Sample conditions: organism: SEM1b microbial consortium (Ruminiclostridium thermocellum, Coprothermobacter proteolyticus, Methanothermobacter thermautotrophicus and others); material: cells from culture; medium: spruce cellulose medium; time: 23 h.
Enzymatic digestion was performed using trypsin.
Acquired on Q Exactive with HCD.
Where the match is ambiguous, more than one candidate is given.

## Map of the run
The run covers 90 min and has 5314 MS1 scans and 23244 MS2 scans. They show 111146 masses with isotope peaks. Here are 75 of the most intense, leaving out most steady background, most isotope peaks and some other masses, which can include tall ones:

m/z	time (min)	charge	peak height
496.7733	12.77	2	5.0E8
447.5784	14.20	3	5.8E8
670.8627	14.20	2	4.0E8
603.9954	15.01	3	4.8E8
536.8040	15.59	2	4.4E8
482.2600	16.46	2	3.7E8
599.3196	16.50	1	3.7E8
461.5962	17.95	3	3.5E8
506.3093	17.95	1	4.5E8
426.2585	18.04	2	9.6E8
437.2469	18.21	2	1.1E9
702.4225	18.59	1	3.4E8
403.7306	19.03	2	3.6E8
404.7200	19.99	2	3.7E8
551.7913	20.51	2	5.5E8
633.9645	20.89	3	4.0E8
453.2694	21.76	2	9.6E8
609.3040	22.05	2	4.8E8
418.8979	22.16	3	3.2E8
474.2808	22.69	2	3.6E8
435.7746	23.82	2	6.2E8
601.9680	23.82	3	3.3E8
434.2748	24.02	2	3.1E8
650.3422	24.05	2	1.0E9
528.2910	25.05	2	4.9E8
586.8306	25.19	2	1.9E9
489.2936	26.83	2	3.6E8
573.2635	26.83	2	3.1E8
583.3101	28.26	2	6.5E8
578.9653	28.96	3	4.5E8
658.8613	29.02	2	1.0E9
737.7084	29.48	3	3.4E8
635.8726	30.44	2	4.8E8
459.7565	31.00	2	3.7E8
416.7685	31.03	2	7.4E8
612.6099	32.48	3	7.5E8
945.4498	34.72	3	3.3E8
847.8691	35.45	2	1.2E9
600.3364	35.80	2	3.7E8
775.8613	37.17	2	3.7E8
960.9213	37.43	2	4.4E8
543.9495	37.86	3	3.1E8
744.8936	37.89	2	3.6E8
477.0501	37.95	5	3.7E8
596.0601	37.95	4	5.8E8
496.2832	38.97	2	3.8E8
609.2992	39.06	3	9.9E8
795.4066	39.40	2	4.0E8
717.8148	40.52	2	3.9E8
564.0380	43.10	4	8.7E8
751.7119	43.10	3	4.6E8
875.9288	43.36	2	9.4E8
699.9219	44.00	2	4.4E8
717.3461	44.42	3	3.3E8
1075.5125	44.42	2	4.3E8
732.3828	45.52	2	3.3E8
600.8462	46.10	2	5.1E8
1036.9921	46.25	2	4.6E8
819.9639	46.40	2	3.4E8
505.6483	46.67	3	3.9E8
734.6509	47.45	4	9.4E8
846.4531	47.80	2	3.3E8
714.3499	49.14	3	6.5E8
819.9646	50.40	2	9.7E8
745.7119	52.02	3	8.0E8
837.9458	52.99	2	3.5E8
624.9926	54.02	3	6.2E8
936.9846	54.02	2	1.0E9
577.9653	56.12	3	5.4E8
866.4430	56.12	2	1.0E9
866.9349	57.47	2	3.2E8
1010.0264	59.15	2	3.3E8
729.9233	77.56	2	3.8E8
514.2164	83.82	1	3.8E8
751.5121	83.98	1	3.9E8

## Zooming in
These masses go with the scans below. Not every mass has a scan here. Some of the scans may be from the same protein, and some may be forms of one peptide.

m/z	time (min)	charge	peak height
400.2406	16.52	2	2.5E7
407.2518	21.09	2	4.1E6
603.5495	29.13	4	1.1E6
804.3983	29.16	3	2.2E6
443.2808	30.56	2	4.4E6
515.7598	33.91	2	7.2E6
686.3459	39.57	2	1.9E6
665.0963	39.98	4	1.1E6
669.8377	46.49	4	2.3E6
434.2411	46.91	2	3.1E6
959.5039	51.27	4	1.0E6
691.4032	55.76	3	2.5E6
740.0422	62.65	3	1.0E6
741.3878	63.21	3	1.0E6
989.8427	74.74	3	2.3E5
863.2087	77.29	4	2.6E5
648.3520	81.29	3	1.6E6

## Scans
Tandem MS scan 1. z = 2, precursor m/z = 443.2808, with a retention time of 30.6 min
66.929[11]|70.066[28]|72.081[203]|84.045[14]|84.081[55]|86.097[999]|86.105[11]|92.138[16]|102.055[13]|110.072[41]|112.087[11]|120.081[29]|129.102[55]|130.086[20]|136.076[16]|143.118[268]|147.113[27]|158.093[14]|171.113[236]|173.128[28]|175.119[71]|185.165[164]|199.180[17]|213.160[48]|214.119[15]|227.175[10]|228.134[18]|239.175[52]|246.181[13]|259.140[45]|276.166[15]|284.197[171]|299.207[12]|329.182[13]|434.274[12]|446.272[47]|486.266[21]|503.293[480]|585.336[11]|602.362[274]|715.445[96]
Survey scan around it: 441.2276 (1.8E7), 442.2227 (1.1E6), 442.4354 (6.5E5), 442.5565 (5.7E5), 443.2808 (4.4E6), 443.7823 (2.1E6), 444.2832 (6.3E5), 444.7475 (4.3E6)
Peaks accounted for:
175.119	y1
276.166	y2
446.272	y4
503.293	y5
602.362	y6
715.445	y7
171.113	b2
284.197	b3
158.093	y1-17
259.140	y2-17
486.266	y5-17
585.336	y6-17
143.118	a2
434.274	p-18^2
185.165	internal-LV-28
199.180	internal-LL-28
213.160	internal-LV
214.119	internal-VGG
227.175	internal-LL
228.134	internal-GGI
329.182	internal-GGIT
72.081	immonium V
86.097	immonium L/I
112.087	immonium R-17
Ranking:
  GLLVGGITR (0.99)

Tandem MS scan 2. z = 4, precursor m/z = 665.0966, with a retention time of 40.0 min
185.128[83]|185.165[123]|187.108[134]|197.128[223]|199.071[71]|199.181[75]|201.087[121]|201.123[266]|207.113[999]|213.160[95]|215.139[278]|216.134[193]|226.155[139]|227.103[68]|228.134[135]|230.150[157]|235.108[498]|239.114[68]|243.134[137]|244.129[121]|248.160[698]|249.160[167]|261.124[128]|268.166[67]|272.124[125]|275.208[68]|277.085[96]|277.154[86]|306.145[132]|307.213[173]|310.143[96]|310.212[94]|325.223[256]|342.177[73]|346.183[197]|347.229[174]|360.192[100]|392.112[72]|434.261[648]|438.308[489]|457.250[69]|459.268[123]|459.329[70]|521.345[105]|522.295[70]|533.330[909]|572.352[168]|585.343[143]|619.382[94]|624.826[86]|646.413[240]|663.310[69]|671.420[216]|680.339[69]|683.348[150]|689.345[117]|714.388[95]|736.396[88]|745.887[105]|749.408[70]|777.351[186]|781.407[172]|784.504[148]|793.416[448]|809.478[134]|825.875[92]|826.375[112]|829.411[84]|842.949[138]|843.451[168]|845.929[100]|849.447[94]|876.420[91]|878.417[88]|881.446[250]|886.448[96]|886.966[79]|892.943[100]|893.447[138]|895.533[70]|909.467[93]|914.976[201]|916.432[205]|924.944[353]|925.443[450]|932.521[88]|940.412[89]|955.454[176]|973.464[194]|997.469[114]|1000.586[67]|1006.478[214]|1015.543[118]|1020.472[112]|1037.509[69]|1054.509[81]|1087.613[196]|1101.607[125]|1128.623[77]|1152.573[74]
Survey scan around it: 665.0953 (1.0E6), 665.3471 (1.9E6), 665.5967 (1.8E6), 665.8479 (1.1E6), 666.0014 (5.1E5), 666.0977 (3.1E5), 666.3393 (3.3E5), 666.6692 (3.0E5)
Peaks accounted for:
226.155	b2
325.223	b3
438.308	b4
585.343	b5
714.388	b6
829.411	b7
973.464	b9
924.944	b16^2
1006.478	b17^2
307.213	b3-18
521.345	b5-64
909.467	b9-64
955.454	b9-18
916.432	b16-17^2
997.469	b17-18^2
925.443	b16^2 iso1
Ranking:
  KPVIM(+15.99)EDGSVNYRDLDYIVSAQK isolated at M+1 (0.65)
  another sequence or form (0.35)

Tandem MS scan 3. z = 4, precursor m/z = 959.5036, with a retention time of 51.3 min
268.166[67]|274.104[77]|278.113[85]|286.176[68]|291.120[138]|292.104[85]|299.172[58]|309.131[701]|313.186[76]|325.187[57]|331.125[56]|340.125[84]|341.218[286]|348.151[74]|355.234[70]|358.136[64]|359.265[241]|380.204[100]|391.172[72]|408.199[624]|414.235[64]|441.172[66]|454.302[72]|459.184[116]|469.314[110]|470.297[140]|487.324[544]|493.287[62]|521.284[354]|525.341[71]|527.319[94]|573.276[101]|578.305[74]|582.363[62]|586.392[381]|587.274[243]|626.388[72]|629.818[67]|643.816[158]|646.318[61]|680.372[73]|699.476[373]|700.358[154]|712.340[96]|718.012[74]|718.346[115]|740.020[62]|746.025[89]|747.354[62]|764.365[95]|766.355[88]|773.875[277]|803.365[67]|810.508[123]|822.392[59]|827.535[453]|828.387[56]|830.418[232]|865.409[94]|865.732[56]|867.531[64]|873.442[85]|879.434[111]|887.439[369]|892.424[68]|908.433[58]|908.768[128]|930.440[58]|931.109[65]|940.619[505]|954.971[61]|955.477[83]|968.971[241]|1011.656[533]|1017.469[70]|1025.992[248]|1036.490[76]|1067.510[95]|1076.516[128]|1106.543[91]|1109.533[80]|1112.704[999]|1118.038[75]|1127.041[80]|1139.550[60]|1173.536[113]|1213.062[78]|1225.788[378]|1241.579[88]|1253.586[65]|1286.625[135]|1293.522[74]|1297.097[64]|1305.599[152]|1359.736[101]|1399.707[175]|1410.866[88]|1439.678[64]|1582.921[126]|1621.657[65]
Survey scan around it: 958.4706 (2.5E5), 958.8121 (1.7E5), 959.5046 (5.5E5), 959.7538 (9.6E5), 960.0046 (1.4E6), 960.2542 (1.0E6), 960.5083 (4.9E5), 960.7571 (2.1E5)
Peaks accounted for:
359.265	y3
487.324	y4
586.392	y5
699.476	y6
827.535	y7
940.619	y8
1011.656	y9
1112.704	y10
1225.788	y11
1410.866	y13
1582.921	y15
469.314	y4-18
470.297	y4-17
810.508	y7-17
268.166	internal-LTA-18
274.104	internal-TGD
286.176	internal-LTA
299.172	internal-GQL
313.186	internal-ALQ
331.125	internal-TGDG
341.218	internal-QLV
355.234	internal-LQL
358.136	internal-GDGQ
414.235	internal-QLTA
454.302	internal-LQLV
Ranking:
  NGYALGGEQSGHIIM(+15.99)LDYNTTGDGQLTALQLVQIVK isolated at M+1 (0.40)
  N(+0.98)GYALGGEQSGHIIM(+15.99)LDYNTTGDGQLTALQLVQIVK (0.40)
  another sequence or form (0.20)

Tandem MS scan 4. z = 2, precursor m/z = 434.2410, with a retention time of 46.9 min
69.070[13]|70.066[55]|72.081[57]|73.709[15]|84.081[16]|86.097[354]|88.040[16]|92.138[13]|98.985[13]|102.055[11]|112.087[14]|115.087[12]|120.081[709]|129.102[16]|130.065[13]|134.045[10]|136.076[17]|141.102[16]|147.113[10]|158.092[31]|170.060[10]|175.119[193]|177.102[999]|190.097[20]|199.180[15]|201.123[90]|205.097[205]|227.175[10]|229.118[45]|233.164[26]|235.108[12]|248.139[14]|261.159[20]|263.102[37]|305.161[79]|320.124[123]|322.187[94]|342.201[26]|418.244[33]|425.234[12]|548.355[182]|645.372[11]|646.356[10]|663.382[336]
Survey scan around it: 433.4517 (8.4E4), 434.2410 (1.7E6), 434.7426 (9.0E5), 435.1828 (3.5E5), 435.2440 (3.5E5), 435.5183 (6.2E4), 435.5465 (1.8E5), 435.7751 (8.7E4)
Peaks accounted for:
175.119	y1
322.187	y2
548.355	y4
663.382	y5
205.097	b2
320.124	b3
158.092	y1-17
305.161	y2-17
418.244	y3-17
645.372	y5-18
646.356	y5-17
177.102	a2
425.234	p-18^2
199.180	internal-IL-28
201.123	internal-DI-28
227.175	internal-IL
229.118	internal-DI
233.164	internal-LF-28
235.108	internal-FD-28
261.159	internal-LF
263.102	internal-FD
342.201	internal-DIL
86.097	immonium L/I
88.040	immonium D
112.087	immonium R-17
120.081	immonium F
Ranking:
  GFDILFR (0.25)
  GFDIIFR (0.05)
  another sequence or form (0.70)

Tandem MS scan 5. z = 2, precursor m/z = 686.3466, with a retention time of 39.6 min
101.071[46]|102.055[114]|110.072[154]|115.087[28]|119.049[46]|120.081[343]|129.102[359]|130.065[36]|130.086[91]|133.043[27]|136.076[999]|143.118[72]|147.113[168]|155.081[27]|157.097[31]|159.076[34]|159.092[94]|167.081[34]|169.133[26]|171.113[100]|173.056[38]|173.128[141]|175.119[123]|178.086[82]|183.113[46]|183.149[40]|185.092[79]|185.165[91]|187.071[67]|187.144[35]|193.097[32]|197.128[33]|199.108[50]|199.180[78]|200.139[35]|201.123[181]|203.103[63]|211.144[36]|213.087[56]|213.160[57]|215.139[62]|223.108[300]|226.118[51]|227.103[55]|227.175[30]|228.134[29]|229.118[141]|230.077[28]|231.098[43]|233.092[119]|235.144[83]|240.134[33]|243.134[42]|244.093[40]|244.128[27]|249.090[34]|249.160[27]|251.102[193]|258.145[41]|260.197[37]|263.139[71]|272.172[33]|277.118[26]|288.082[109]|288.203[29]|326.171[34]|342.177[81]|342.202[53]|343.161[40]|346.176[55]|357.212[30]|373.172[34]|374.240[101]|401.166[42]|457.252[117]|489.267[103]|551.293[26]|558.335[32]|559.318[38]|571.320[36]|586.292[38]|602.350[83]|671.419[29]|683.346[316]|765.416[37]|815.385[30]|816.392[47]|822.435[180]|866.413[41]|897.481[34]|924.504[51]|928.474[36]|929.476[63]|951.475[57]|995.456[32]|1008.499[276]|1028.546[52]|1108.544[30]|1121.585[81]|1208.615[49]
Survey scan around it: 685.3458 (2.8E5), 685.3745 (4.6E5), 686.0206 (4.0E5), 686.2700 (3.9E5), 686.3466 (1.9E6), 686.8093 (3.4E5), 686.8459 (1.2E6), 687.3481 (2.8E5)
Peaks accounted for:
147.113	y1
260.197	y2
374.240	y3
489.267	y4
602.350	y5
765.416	y6
822.435	y7
951.475	y8
1008.499	y9
1121.585	y10
1208.615	y11
251.102	b2
129.102	y1-18
130.086	y1-17
357.212	y3-17
233.092	b2-18
346.176	b3-18
223.108	a2
240.134	internal-SLG-18
244.093	internal-GEG
258.145	internal-SLG
343.161	internal-LDN
102.055	immonium E
136.076	immonium Y
Ranking:
  YSLGEGYLDNLK (0.99)

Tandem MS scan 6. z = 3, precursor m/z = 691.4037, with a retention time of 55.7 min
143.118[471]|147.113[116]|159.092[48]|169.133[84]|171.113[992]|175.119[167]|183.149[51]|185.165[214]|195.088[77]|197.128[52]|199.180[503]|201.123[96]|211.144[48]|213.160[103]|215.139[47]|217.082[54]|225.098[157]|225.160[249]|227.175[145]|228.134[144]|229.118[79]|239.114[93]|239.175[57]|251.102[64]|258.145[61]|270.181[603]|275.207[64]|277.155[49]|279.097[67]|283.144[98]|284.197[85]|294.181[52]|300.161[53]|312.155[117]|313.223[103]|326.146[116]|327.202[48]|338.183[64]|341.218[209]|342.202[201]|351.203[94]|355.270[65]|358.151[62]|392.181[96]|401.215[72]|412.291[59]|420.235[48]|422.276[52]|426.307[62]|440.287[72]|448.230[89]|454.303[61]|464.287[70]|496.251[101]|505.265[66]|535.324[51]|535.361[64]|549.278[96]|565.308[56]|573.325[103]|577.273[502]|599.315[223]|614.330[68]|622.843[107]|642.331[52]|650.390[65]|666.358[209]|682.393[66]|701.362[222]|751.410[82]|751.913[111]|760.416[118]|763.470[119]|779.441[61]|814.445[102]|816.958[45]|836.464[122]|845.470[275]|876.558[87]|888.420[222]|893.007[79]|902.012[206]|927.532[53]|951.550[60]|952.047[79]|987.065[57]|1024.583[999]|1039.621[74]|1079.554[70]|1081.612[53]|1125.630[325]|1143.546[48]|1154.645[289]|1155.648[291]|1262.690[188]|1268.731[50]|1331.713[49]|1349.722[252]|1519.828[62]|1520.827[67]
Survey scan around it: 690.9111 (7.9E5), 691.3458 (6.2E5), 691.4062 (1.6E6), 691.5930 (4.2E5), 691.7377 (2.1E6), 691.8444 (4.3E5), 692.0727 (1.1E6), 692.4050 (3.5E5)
Peaks accounted for:
175.119	y1
338.183	y2
614.330	y4
701.362	y5
814.445	y6
927.532	y7
1024.583	y8
1125.630	y9
1262.690	y10
1349.722	y11
1519.828	y13
760.416	y13^2
816.958	y14^2
845.470	y15^2
902.012	y16^2
951.550	y17^2
987.065	y18^2
171.113	b2
270.181	b3
440.287	b5
622.843	y10-18^2
1331.713	y11-18
666.358	y11-18^2
751.410	y13-18^2
836.464	y15-18^2
893.007	y16-18^2
422.276	b5-18
535.361	b6-18
143.118	a2
412.291	a5
183.149	internal-PL-28
185.165	internal-VL-28
199.180	internal-LI-28
201.123	internal-IS
211.144	internal-PL
213.160	internal-VL
225.098	internal-SH
227.175	internal-LI
228.134	internal-GIG
239.114	internal-HT
251.102	internal-SY
258.145	internal-GIS
277.155	internal-YL
284.197	internal-AVL
326.146	internal-SHT
341.218	internal-AVLG
751.913	y13-18^2 iso1
952.047	y17^2 iso1
1520.827	y13 iso1
Ranking:
  VAVLGIGISHTPLISYLYR (0.99)
Probably co-isolated: RGSFEPVDLFYGHIAGM(+15.99)DAFALGFK/4 at m/z 691.09, with y1 147.113, y2 294.181, y3 351.203, b4 448.230, y4 464.287, y5 535.324, b5 577.273, y6 682.393, b8 888.420, y11 1143.546

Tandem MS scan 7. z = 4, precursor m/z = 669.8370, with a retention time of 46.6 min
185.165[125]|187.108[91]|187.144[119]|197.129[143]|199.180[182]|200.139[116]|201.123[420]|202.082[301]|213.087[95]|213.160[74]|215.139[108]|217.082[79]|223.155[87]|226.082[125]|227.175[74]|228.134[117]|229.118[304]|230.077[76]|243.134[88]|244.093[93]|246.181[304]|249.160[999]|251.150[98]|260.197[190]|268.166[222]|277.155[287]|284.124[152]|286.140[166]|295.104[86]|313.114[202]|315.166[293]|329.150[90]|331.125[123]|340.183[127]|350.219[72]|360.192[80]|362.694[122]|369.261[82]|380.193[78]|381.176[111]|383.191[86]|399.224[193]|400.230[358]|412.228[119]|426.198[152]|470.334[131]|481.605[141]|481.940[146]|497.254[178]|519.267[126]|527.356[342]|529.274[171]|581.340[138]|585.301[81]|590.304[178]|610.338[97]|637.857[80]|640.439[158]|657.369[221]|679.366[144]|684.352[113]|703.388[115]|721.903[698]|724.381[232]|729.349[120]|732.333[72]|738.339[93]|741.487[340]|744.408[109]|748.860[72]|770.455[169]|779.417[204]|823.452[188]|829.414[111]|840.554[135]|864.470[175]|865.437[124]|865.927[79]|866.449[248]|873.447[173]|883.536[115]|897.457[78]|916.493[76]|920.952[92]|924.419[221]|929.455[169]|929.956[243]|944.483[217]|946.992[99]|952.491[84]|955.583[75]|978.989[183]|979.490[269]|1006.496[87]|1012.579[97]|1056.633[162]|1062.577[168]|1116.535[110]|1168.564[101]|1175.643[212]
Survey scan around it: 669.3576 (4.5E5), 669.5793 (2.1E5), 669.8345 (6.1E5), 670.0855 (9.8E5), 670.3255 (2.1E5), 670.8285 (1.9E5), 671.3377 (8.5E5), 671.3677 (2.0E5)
Peaks accounted for:
246.181	y2
585.301	y5
732.333	y6
1116.535	y10
679.366	y12^2
829.414	y15^2
929.455	y17^2
978.989	y18^2
277.155	b2
897.457	y17-64^2
946.992	y18-64^2
249.160	a2
929.956	y17^2 iso1
979.490	y18^2 iso1
Ranking:
  YIENSIVEAANDLKAEAIM(+15.99)HSDVK (0.90)

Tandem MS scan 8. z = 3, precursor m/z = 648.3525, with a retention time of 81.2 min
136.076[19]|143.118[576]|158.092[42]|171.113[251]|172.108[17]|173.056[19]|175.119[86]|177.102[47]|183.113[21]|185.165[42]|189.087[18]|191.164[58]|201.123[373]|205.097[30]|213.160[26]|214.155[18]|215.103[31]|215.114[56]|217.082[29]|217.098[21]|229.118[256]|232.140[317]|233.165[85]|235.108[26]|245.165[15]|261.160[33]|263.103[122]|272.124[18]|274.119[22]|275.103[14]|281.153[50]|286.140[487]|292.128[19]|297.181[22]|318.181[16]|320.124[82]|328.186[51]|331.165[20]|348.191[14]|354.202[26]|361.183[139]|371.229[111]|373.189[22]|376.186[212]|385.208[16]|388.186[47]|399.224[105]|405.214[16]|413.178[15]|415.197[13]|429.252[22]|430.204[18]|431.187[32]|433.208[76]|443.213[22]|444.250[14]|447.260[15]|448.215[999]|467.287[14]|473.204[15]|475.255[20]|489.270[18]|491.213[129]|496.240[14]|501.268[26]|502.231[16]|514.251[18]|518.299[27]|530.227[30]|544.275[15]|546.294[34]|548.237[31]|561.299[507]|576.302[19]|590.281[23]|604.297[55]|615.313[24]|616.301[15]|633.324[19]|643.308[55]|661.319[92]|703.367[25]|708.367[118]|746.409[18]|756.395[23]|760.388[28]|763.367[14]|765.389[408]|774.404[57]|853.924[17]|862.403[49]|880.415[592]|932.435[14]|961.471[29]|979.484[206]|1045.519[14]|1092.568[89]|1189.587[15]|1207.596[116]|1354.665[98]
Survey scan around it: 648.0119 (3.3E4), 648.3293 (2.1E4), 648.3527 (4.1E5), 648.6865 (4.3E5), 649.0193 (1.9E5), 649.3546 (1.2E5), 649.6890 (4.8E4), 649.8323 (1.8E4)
Peaks accounted for: nothing assigned
Ranking: unassigned

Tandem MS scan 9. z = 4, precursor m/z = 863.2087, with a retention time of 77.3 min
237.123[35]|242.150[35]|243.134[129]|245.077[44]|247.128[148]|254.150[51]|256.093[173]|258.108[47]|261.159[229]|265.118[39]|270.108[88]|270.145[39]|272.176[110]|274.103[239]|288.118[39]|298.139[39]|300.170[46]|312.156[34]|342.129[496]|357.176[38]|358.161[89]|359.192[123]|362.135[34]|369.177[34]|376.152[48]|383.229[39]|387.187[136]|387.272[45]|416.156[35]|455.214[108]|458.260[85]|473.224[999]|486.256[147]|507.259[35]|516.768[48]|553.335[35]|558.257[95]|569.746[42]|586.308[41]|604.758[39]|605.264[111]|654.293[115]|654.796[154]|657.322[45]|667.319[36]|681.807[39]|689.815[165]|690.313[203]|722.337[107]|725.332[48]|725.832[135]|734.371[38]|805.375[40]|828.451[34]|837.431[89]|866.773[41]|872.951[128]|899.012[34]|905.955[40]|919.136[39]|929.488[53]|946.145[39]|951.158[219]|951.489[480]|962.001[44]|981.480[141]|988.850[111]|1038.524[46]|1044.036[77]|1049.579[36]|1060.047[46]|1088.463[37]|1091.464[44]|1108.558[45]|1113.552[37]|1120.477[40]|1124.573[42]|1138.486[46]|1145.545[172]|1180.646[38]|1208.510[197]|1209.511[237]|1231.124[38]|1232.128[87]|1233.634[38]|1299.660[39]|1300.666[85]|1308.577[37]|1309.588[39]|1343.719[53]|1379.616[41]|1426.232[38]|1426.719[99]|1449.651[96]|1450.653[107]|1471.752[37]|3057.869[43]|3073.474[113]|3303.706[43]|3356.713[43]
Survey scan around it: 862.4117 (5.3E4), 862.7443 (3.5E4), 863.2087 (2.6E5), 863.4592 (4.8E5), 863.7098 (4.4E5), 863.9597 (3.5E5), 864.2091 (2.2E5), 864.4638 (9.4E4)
Peaks accounted for:
387.272	y3
516.768	y8^2
837.431	y15^2
872.951	y16^2
929.488	y17^2
1060.047	y19^2
1124.573	y20^2
1231.124	y22^2
1299.660	y23^2
866.773	y23^3
1426.232	y26^2
951.158	y26^3
988.850	y27^3
274.103	b3
387.187	b4
486.256	b5
256.093	b3-18
369.177	b4-18
359.192	a4
458.260	a5
951.489	y26^3 iso1
Ranking:
  ASDIVIPGVHNVENFLAATAAVIDC(+57.02)VDRDVIR (0.90)
Probably co-isolated: ELGFEVEM(+15.99)GEAVAAVADTYLPEDL/3 at m/z 862.08, with b2 243.134, y2 247.128, y4 473.224, y5 586.308, b11 1208.510, b14 1449.651

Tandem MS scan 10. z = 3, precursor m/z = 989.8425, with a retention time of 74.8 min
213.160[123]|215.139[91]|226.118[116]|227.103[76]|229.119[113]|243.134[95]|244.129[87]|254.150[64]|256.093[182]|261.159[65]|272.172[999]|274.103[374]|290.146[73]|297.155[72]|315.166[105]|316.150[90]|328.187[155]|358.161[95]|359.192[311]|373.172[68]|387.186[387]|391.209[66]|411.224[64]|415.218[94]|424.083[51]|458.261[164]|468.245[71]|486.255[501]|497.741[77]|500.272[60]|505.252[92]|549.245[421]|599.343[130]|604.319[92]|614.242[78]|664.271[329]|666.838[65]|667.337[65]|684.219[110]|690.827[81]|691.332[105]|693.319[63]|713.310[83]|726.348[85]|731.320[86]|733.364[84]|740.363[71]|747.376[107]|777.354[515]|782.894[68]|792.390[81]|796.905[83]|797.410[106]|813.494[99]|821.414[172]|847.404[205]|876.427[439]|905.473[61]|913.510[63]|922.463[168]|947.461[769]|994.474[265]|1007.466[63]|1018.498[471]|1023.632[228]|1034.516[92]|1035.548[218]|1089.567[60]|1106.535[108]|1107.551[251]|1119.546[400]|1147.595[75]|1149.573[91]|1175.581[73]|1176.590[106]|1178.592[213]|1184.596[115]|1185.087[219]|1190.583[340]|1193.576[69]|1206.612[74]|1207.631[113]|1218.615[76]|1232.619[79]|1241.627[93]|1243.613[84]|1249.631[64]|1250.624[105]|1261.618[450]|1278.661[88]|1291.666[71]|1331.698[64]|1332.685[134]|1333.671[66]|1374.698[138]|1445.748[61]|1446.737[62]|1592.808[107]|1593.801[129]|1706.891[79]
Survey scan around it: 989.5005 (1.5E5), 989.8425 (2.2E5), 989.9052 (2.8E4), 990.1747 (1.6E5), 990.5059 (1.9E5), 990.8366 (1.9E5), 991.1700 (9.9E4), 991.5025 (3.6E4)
Peaks accounted for:
290.146	y2
549.245	y4
664.271	y5
777.354	y6
876.427	y7
947.461	y8
1018.498	y9
1119.546	y10
1190.583	y11
1261.618	y12
1374.698	y13
1107.551	y20^2
1184.596	y22^2
274.103	b3
387.186	b4
486.255	b5
599.343	b6
1331.698	b13
1445.748	b14
1592.808	b15
796.905	b15^2
1243.613	y12-18
1175.581	y22-18^2
1232.619	y23-17^2
256.093	b3-18
468.245	b5-18
359.192	a4
458.261	a5
213.160	internal-IV
226.118	internal-AAT-18
229.119	internal-DI
244.129	internal-AAT
254.150	internal-PGV
261.159	internal-FL
315.166	internal-AATA
316.150	internal-SDI
328.187	internal-DIV
391.209	internal-PGVH
415.218	internal-SDIV
505.252	internal-PGVHN
604.319	internal-PGVHNV
797.410	b15^2 iso1
1185.087	y22^2 iso1
1593.801	b15 iso1
Ranking:
  ASDIVIPGVHNVENFLAATAAVIDC(+57.02)VDR isolated at M+1 (0.80)
  ASDIVIPGVHN(+0.98)VENFLAATAAVIDC(+57.02)VDR (0.20)

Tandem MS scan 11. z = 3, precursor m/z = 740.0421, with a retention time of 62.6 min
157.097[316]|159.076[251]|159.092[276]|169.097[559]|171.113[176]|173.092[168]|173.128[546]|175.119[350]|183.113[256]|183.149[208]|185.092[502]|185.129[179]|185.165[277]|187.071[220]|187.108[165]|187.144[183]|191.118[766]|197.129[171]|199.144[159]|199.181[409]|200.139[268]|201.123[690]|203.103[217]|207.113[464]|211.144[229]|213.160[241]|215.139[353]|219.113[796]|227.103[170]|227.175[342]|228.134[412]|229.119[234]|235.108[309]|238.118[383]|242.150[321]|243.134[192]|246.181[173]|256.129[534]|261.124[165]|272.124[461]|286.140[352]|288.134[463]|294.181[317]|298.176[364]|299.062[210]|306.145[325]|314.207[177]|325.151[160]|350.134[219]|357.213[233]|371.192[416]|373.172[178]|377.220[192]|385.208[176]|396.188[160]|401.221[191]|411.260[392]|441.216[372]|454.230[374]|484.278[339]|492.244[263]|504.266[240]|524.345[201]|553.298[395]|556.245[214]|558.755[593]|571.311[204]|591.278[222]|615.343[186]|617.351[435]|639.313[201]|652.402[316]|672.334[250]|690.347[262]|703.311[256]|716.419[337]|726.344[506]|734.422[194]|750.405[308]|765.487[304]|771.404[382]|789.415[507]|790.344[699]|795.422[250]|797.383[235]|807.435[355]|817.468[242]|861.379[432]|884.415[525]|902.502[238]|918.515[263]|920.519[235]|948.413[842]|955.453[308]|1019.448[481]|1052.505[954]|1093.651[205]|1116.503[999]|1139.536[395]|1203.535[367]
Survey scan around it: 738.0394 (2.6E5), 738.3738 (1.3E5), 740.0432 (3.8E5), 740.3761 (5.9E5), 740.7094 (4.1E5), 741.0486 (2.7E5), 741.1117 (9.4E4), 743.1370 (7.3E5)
Peaks accounted for: nothing assigned
Ranking: no reliable match

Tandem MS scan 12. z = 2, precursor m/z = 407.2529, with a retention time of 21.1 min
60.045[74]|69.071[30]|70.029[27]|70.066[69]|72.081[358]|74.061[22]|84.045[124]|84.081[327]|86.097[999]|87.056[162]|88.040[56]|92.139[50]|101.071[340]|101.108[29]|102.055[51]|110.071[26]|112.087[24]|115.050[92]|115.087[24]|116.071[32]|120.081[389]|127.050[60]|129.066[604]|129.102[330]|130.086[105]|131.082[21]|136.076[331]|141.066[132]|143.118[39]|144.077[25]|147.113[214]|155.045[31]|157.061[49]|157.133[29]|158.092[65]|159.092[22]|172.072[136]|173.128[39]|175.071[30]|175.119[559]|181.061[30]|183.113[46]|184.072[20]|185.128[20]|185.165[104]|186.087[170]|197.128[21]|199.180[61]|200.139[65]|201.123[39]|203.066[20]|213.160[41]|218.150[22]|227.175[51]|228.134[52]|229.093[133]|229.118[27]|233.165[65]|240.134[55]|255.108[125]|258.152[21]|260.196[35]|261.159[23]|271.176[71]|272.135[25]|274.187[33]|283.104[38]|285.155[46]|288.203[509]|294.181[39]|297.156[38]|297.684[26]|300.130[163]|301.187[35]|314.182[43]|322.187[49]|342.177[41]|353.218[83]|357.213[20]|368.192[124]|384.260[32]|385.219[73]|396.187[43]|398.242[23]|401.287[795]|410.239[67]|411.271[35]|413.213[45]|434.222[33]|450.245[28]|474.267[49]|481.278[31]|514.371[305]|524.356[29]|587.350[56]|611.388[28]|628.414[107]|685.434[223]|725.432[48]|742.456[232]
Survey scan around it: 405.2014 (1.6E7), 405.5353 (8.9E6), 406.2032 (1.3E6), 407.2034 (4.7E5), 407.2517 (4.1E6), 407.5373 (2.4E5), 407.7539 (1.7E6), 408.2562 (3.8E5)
Peaks accounted for:
175.119	y1
288.203	y2
401.287	y3
514.371	y4
628.414	y5
685.434	y6
742.456	y7
129.066	b2
186.087	b3
300.130	b4
413.213	b5
271.176	y2-17
384.260	y3-17
611.388	y5-17
725.432	y7-17
283.104	b4-17
396.187	b5-17
101.071	a2
158.092	a3
272.135	a4
385.219	a5
398.242	p-18^2
115.050	internal-GG
144.077	internal-GN-28
172.072	internal-GN
199.180	internal-II-28
200.139	internal-NI-28
227.175	internal-II
228.134	internal-NI
229.093	internal-GGN
285.155	internal-GNI
342.177	internal-GGNI
86.097	immonium L/I
87.056	immonium N
112.087	immonium R-17
Ranking:
  AGGNIILR (0.99)

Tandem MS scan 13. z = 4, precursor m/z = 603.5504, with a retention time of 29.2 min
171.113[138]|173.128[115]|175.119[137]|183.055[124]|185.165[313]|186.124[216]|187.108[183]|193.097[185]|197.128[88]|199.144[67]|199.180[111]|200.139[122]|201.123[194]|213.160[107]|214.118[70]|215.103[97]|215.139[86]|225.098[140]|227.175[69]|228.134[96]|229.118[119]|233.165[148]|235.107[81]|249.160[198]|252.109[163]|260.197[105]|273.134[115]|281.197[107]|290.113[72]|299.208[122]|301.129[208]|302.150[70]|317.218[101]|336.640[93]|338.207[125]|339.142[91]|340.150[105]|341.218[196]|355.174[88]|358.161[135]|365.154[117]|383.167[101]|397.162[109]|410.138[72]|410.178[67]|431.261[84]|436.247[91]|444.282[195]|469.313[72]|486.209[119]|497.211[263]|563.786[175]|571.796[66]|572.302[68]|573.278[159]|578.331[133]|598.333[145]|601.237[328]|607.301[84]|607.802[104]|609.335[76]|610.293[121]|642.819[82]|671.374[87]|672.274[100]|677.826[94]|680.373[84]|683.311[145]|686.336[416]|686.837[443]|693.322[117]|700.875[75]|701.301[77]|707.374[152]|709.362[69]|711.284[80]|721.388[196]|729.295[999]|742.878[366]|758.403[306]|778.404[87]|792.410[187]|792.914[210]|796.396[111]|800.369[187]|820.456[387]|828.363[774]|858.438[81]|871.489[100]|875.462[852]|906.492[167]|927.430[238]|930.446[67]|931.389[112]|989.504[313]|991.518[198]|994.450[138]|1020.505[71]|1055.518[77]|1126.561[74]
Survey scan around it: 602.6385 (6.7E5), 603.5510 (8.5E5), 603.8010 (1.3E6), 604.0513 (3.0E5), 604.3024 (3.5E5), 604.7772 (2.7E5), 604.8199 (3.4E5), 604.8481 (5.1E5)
Peaks accounted for:
260.197	y2
317.218	y3
431.261	y4
578.331	y5
707.374	y6
778.404	y7
875.462	y8
989.504	y9
1126.561	y10
563.786	y10^2
607.301	y11^2
642.819	y12^2
686.336	y13^2
742.878	y14^2
792.410	y15^2
301.129	b2
486.209	b4
601.237	b5
672.274	b6
336.640	b6^2
729.295	b7
365.154	b7^2
828.363	b8
927.430	b9
299.208	y3-18
858.438	y8-17
677.826	y13-17^2
397.162	b3-18
711.284	b7-18
273.134	a2
701.301	a7
800.369	a8
171.113	internal-GI
173.128	internal-IS-28
185.165	internal-VI-28
199.144	internal-VV
201.123	internal-IS
213.160	internal-VI
225.098	internal-SH
228.134	internal-AGV
252.109	internal-HN
339.142	internal-SHN
383.167	internal-SASH
410.178	internal-ASHN
607.802	y11^2 iso1
686.837	y13^2 iso1
792.914	y15^2 iso1
Ranking:
  HYNADAGVVISASHNPAEFNGIK (0.99)

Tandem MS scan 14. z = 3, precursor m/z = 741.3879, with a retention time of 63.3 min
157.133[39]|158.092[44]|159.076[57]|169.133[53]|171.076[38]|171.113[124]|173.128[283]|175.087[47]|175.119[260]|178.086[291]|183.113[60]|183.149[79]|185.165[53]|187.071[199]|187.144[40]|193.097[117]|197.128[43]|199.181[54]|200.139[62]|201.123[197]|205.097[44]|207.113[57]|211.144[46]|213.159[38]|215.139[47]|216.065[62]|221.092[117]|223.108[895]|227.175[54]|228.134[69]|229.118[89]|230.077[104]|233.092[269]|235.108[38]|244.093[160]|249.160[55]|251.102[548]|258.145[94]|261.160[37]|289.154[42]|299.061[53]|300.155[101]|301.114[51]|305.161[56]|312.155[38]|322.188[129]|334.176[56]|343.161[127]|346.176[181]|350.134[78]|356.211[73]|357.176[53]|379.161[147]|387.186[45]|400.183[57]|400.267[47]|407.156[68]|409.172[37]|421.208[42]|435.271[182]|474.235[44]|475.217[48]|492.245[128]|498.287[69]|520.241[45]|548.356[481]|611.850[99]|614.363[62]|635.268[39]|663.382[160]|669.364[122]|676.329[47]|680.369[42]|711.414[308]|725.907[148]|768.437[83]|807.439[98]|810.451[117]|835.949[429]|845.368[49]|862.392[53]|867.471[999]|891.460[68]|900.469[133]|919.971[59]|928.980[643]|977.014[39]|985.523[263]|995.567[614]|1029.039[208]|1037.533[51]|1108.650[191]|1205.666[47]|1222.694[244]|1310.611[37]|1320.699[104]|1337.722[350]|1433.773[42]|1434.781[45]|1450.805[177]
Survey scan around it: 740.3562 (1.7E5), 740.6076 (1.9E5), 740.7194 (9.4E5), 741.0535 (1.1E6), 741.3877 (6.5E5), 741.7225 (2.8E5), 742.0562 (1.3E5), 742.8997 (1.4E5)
Peaks accounted for:
175.119	y1
322.188	y2
435.271	y3
548.356	y4
663.382	y5
810.451	y6
867.471	y7
995.567	y8
498.287	y8^2
1108.650	y9
1222.694	y10
611.850	y10^2
1337.722	y11
669.364	y11^2
1450.805	y12
725.907	y12^2
807.439	y13^2
835.949	y14^2
900.469	y15^2
928.980	y16^2
985.523	y17^2
1029.039	y18^2
251.102	b2
421.208	b4
158.092	y1-17
305.161	y2-17
1205.666	y10-17
1320.699	y11-17
1433.773	y12-17
891.460	y15-18^2
919.971	y16-18^2
977.014	y17-17^2
233.092	b2-18
346.176	b3-18
223.108	a2
159.076	internal-GE-28
171.113	internal-LG
173.128	internal-SL-28
183.113	internal-SL-18
187.071	internal-GE
193.097	internal-GY-28
199.181	internal-IL-28
200.139	internal-NL-28
201.123	internal-SL
205.097	internal-GF
221.092	internal-GY
227.175	internal-IL
228.134	internal-NL
229.118	internal-LD
230.077	internal-DN
244.093	internal-GEG
258.145	internal-SLG
261.160	internal-LF
300.155	internal-LGE
334.176	internal-GYL
343.161	internal-LDN
350.134	internal-EGY
357.176	internal-LGEG
387.186	internal-SLGE
407.156	internal-GEGY
1434.781	y12-17 iso1
Ranking:
  YSLGEGYLDNLKGFDILFR isolated at M+2 (0.99)

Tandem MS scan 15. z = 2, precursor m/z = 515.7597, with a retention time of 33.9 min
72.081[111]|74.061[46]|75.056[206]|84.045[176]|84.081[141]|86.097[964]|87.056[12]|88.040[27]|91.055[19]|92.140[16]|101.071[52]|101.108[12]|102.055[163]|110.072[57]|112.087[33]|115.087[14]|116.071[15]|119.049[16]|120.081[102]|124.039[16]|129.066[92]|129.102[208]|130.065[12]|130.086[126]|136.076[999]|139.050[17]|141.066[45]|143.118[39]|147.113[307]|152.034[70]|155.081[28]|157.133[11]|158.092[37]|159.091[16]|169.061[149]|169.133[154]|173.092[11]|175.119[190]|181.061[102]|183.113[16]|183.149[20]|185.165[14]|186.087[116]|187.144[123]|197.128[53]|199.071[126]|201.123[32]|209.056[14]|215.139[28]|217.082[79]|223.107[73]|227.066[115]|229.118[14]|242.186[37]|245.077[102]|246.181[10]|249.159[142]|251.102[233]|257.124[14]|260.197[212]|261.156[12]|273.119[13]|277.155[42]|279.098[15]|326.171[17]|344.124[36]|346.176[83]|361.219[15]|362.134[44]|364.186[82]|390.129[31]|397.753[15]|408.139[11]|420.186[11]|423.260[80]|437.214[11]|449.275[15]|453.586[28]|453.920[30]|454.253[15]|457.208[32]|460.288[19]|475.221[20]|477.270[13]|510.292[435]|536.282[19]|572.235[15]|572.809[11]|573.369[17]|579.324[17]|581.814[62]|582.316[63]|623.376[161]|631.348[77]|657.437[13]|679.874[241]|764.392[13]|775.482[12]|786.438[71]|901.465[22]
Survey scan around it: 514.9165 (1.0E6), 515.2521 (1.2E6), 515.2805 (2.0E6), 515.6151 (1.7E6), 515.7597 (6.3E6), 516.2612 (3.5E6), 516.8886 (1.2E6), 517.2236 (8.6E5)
Peaks accounted for:
147.113	y1
260.197	y2
423.260	y3
510.292	y4
623.376	y5
786.438	y6
901.465	y7
245.077	b2
408.139	b3
129.102	y1-18
130.086	y1-17
242.186	y2-18
227.066	b2-18
390.129	b3-18
102.055	a1
217.082	a2
183.113	internal-IS-18
201.123	internal-IS
223.107	internal-SY-28
249.159	internal-YI-28
251.102	internal-SY
277.155	internal-YI
279.098	internal-DY
346.176	internal-YIS-18
364.186	internal-YIS
477.270	internal-ISYL
84.045	immonium E-18
84.081	immonium K-17
86.097	immonium L/I
88.040	immonium D
101.108	immonium K
136.076	immonium Y
Ranking:
  EDYISYLK (0.99)

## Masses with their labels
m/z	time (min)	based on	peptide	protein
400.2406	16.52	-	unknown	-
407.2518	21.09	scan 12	AGGNIILR	Flagellar Assembly Protein A N-terminal region domain-containing protein (L7VMP2)
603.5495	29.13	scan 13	HYNADAGVVISASHNPAEFNGIK	glmM
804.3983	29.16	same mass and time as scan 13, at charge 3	HYNADAGVVISASHNPAEFNGIK	glmM
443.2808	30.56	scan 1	GLLVGGITR	Flagellar Assembly Protein A N-terminal region domain-containing protein (L7VMP2)
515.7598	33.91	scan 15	EDYISYLK	glmM
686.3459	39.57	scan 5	YSLGEGYLDNLK	murD
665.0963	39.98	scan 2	KPVIM(+15.99)EDGSVNYRDLDYIVSAQK isolated at M+1 (uncertain)	Flagellar Assembly Protein A N-terminal region domain-containing protein (L7VMP2), if the peptide is right
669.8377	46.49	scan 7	YIENSIVEAANDLKAEAIM(+15.99)HSDVK	Flagellar Assembly Protein A N-terminal region domain-containing protein (L7VMP2)
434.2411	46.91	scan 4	GFDILFR (only a guess)	murD, if the peptide is right
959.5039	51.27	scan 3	NGYALGGEQSGHIIM(+15.99)LDYNTTGDGQLTALQLVQIVK isolated at M+1 (uncertain)	glmM
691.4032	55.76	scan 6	VAVLGIGISHTPLISYLYR	murD
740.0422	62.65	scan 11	unknown	-
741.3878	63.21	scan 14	YSLGEGYLDNLKGFDILFR isolated at M+2	murD
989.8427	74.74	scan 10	ASDIVIPGVHNVENFLAATAAVIDC(+57.02)VDR isolated at M+1 (uncertain)	murD
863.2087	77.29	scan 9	ASDIVIPGVHNVENFLAATAAVIDC(+57.02)VDRDVIR	murD
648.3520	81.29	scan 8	unknown	-

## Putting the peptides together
- Scans 1, 7 and 12: 3 peptides of Flagellar Assembly Protein A N-terminal region domain-containing protein (Cst_c07250, L7VMP2, Thermoclostridium stercorarium). These scans cover residues 240-247, 268-291 and 303-311 of its 462 residues. Scan 2 may belong here too.
- Scans 3, 13 and 15: 3 peptides of Phosphoglucosamine mutase (glmM, L7VRA8, Thermoclostridium stercorarium). These scans cover residues 89-111, 158-165 and 319-354 of its 449 residues.
- Scans 5, 6, 9, 10 and 14: 5 peptides of UDP-N-acetylmuramoylalanine--D-glutamate ligase (murD, A3DE94, Acetivibrio thermocellus). These scans cover residues 17-35, 65-83 and 278-309 of its 466 residues. Scan 4 may belong here too.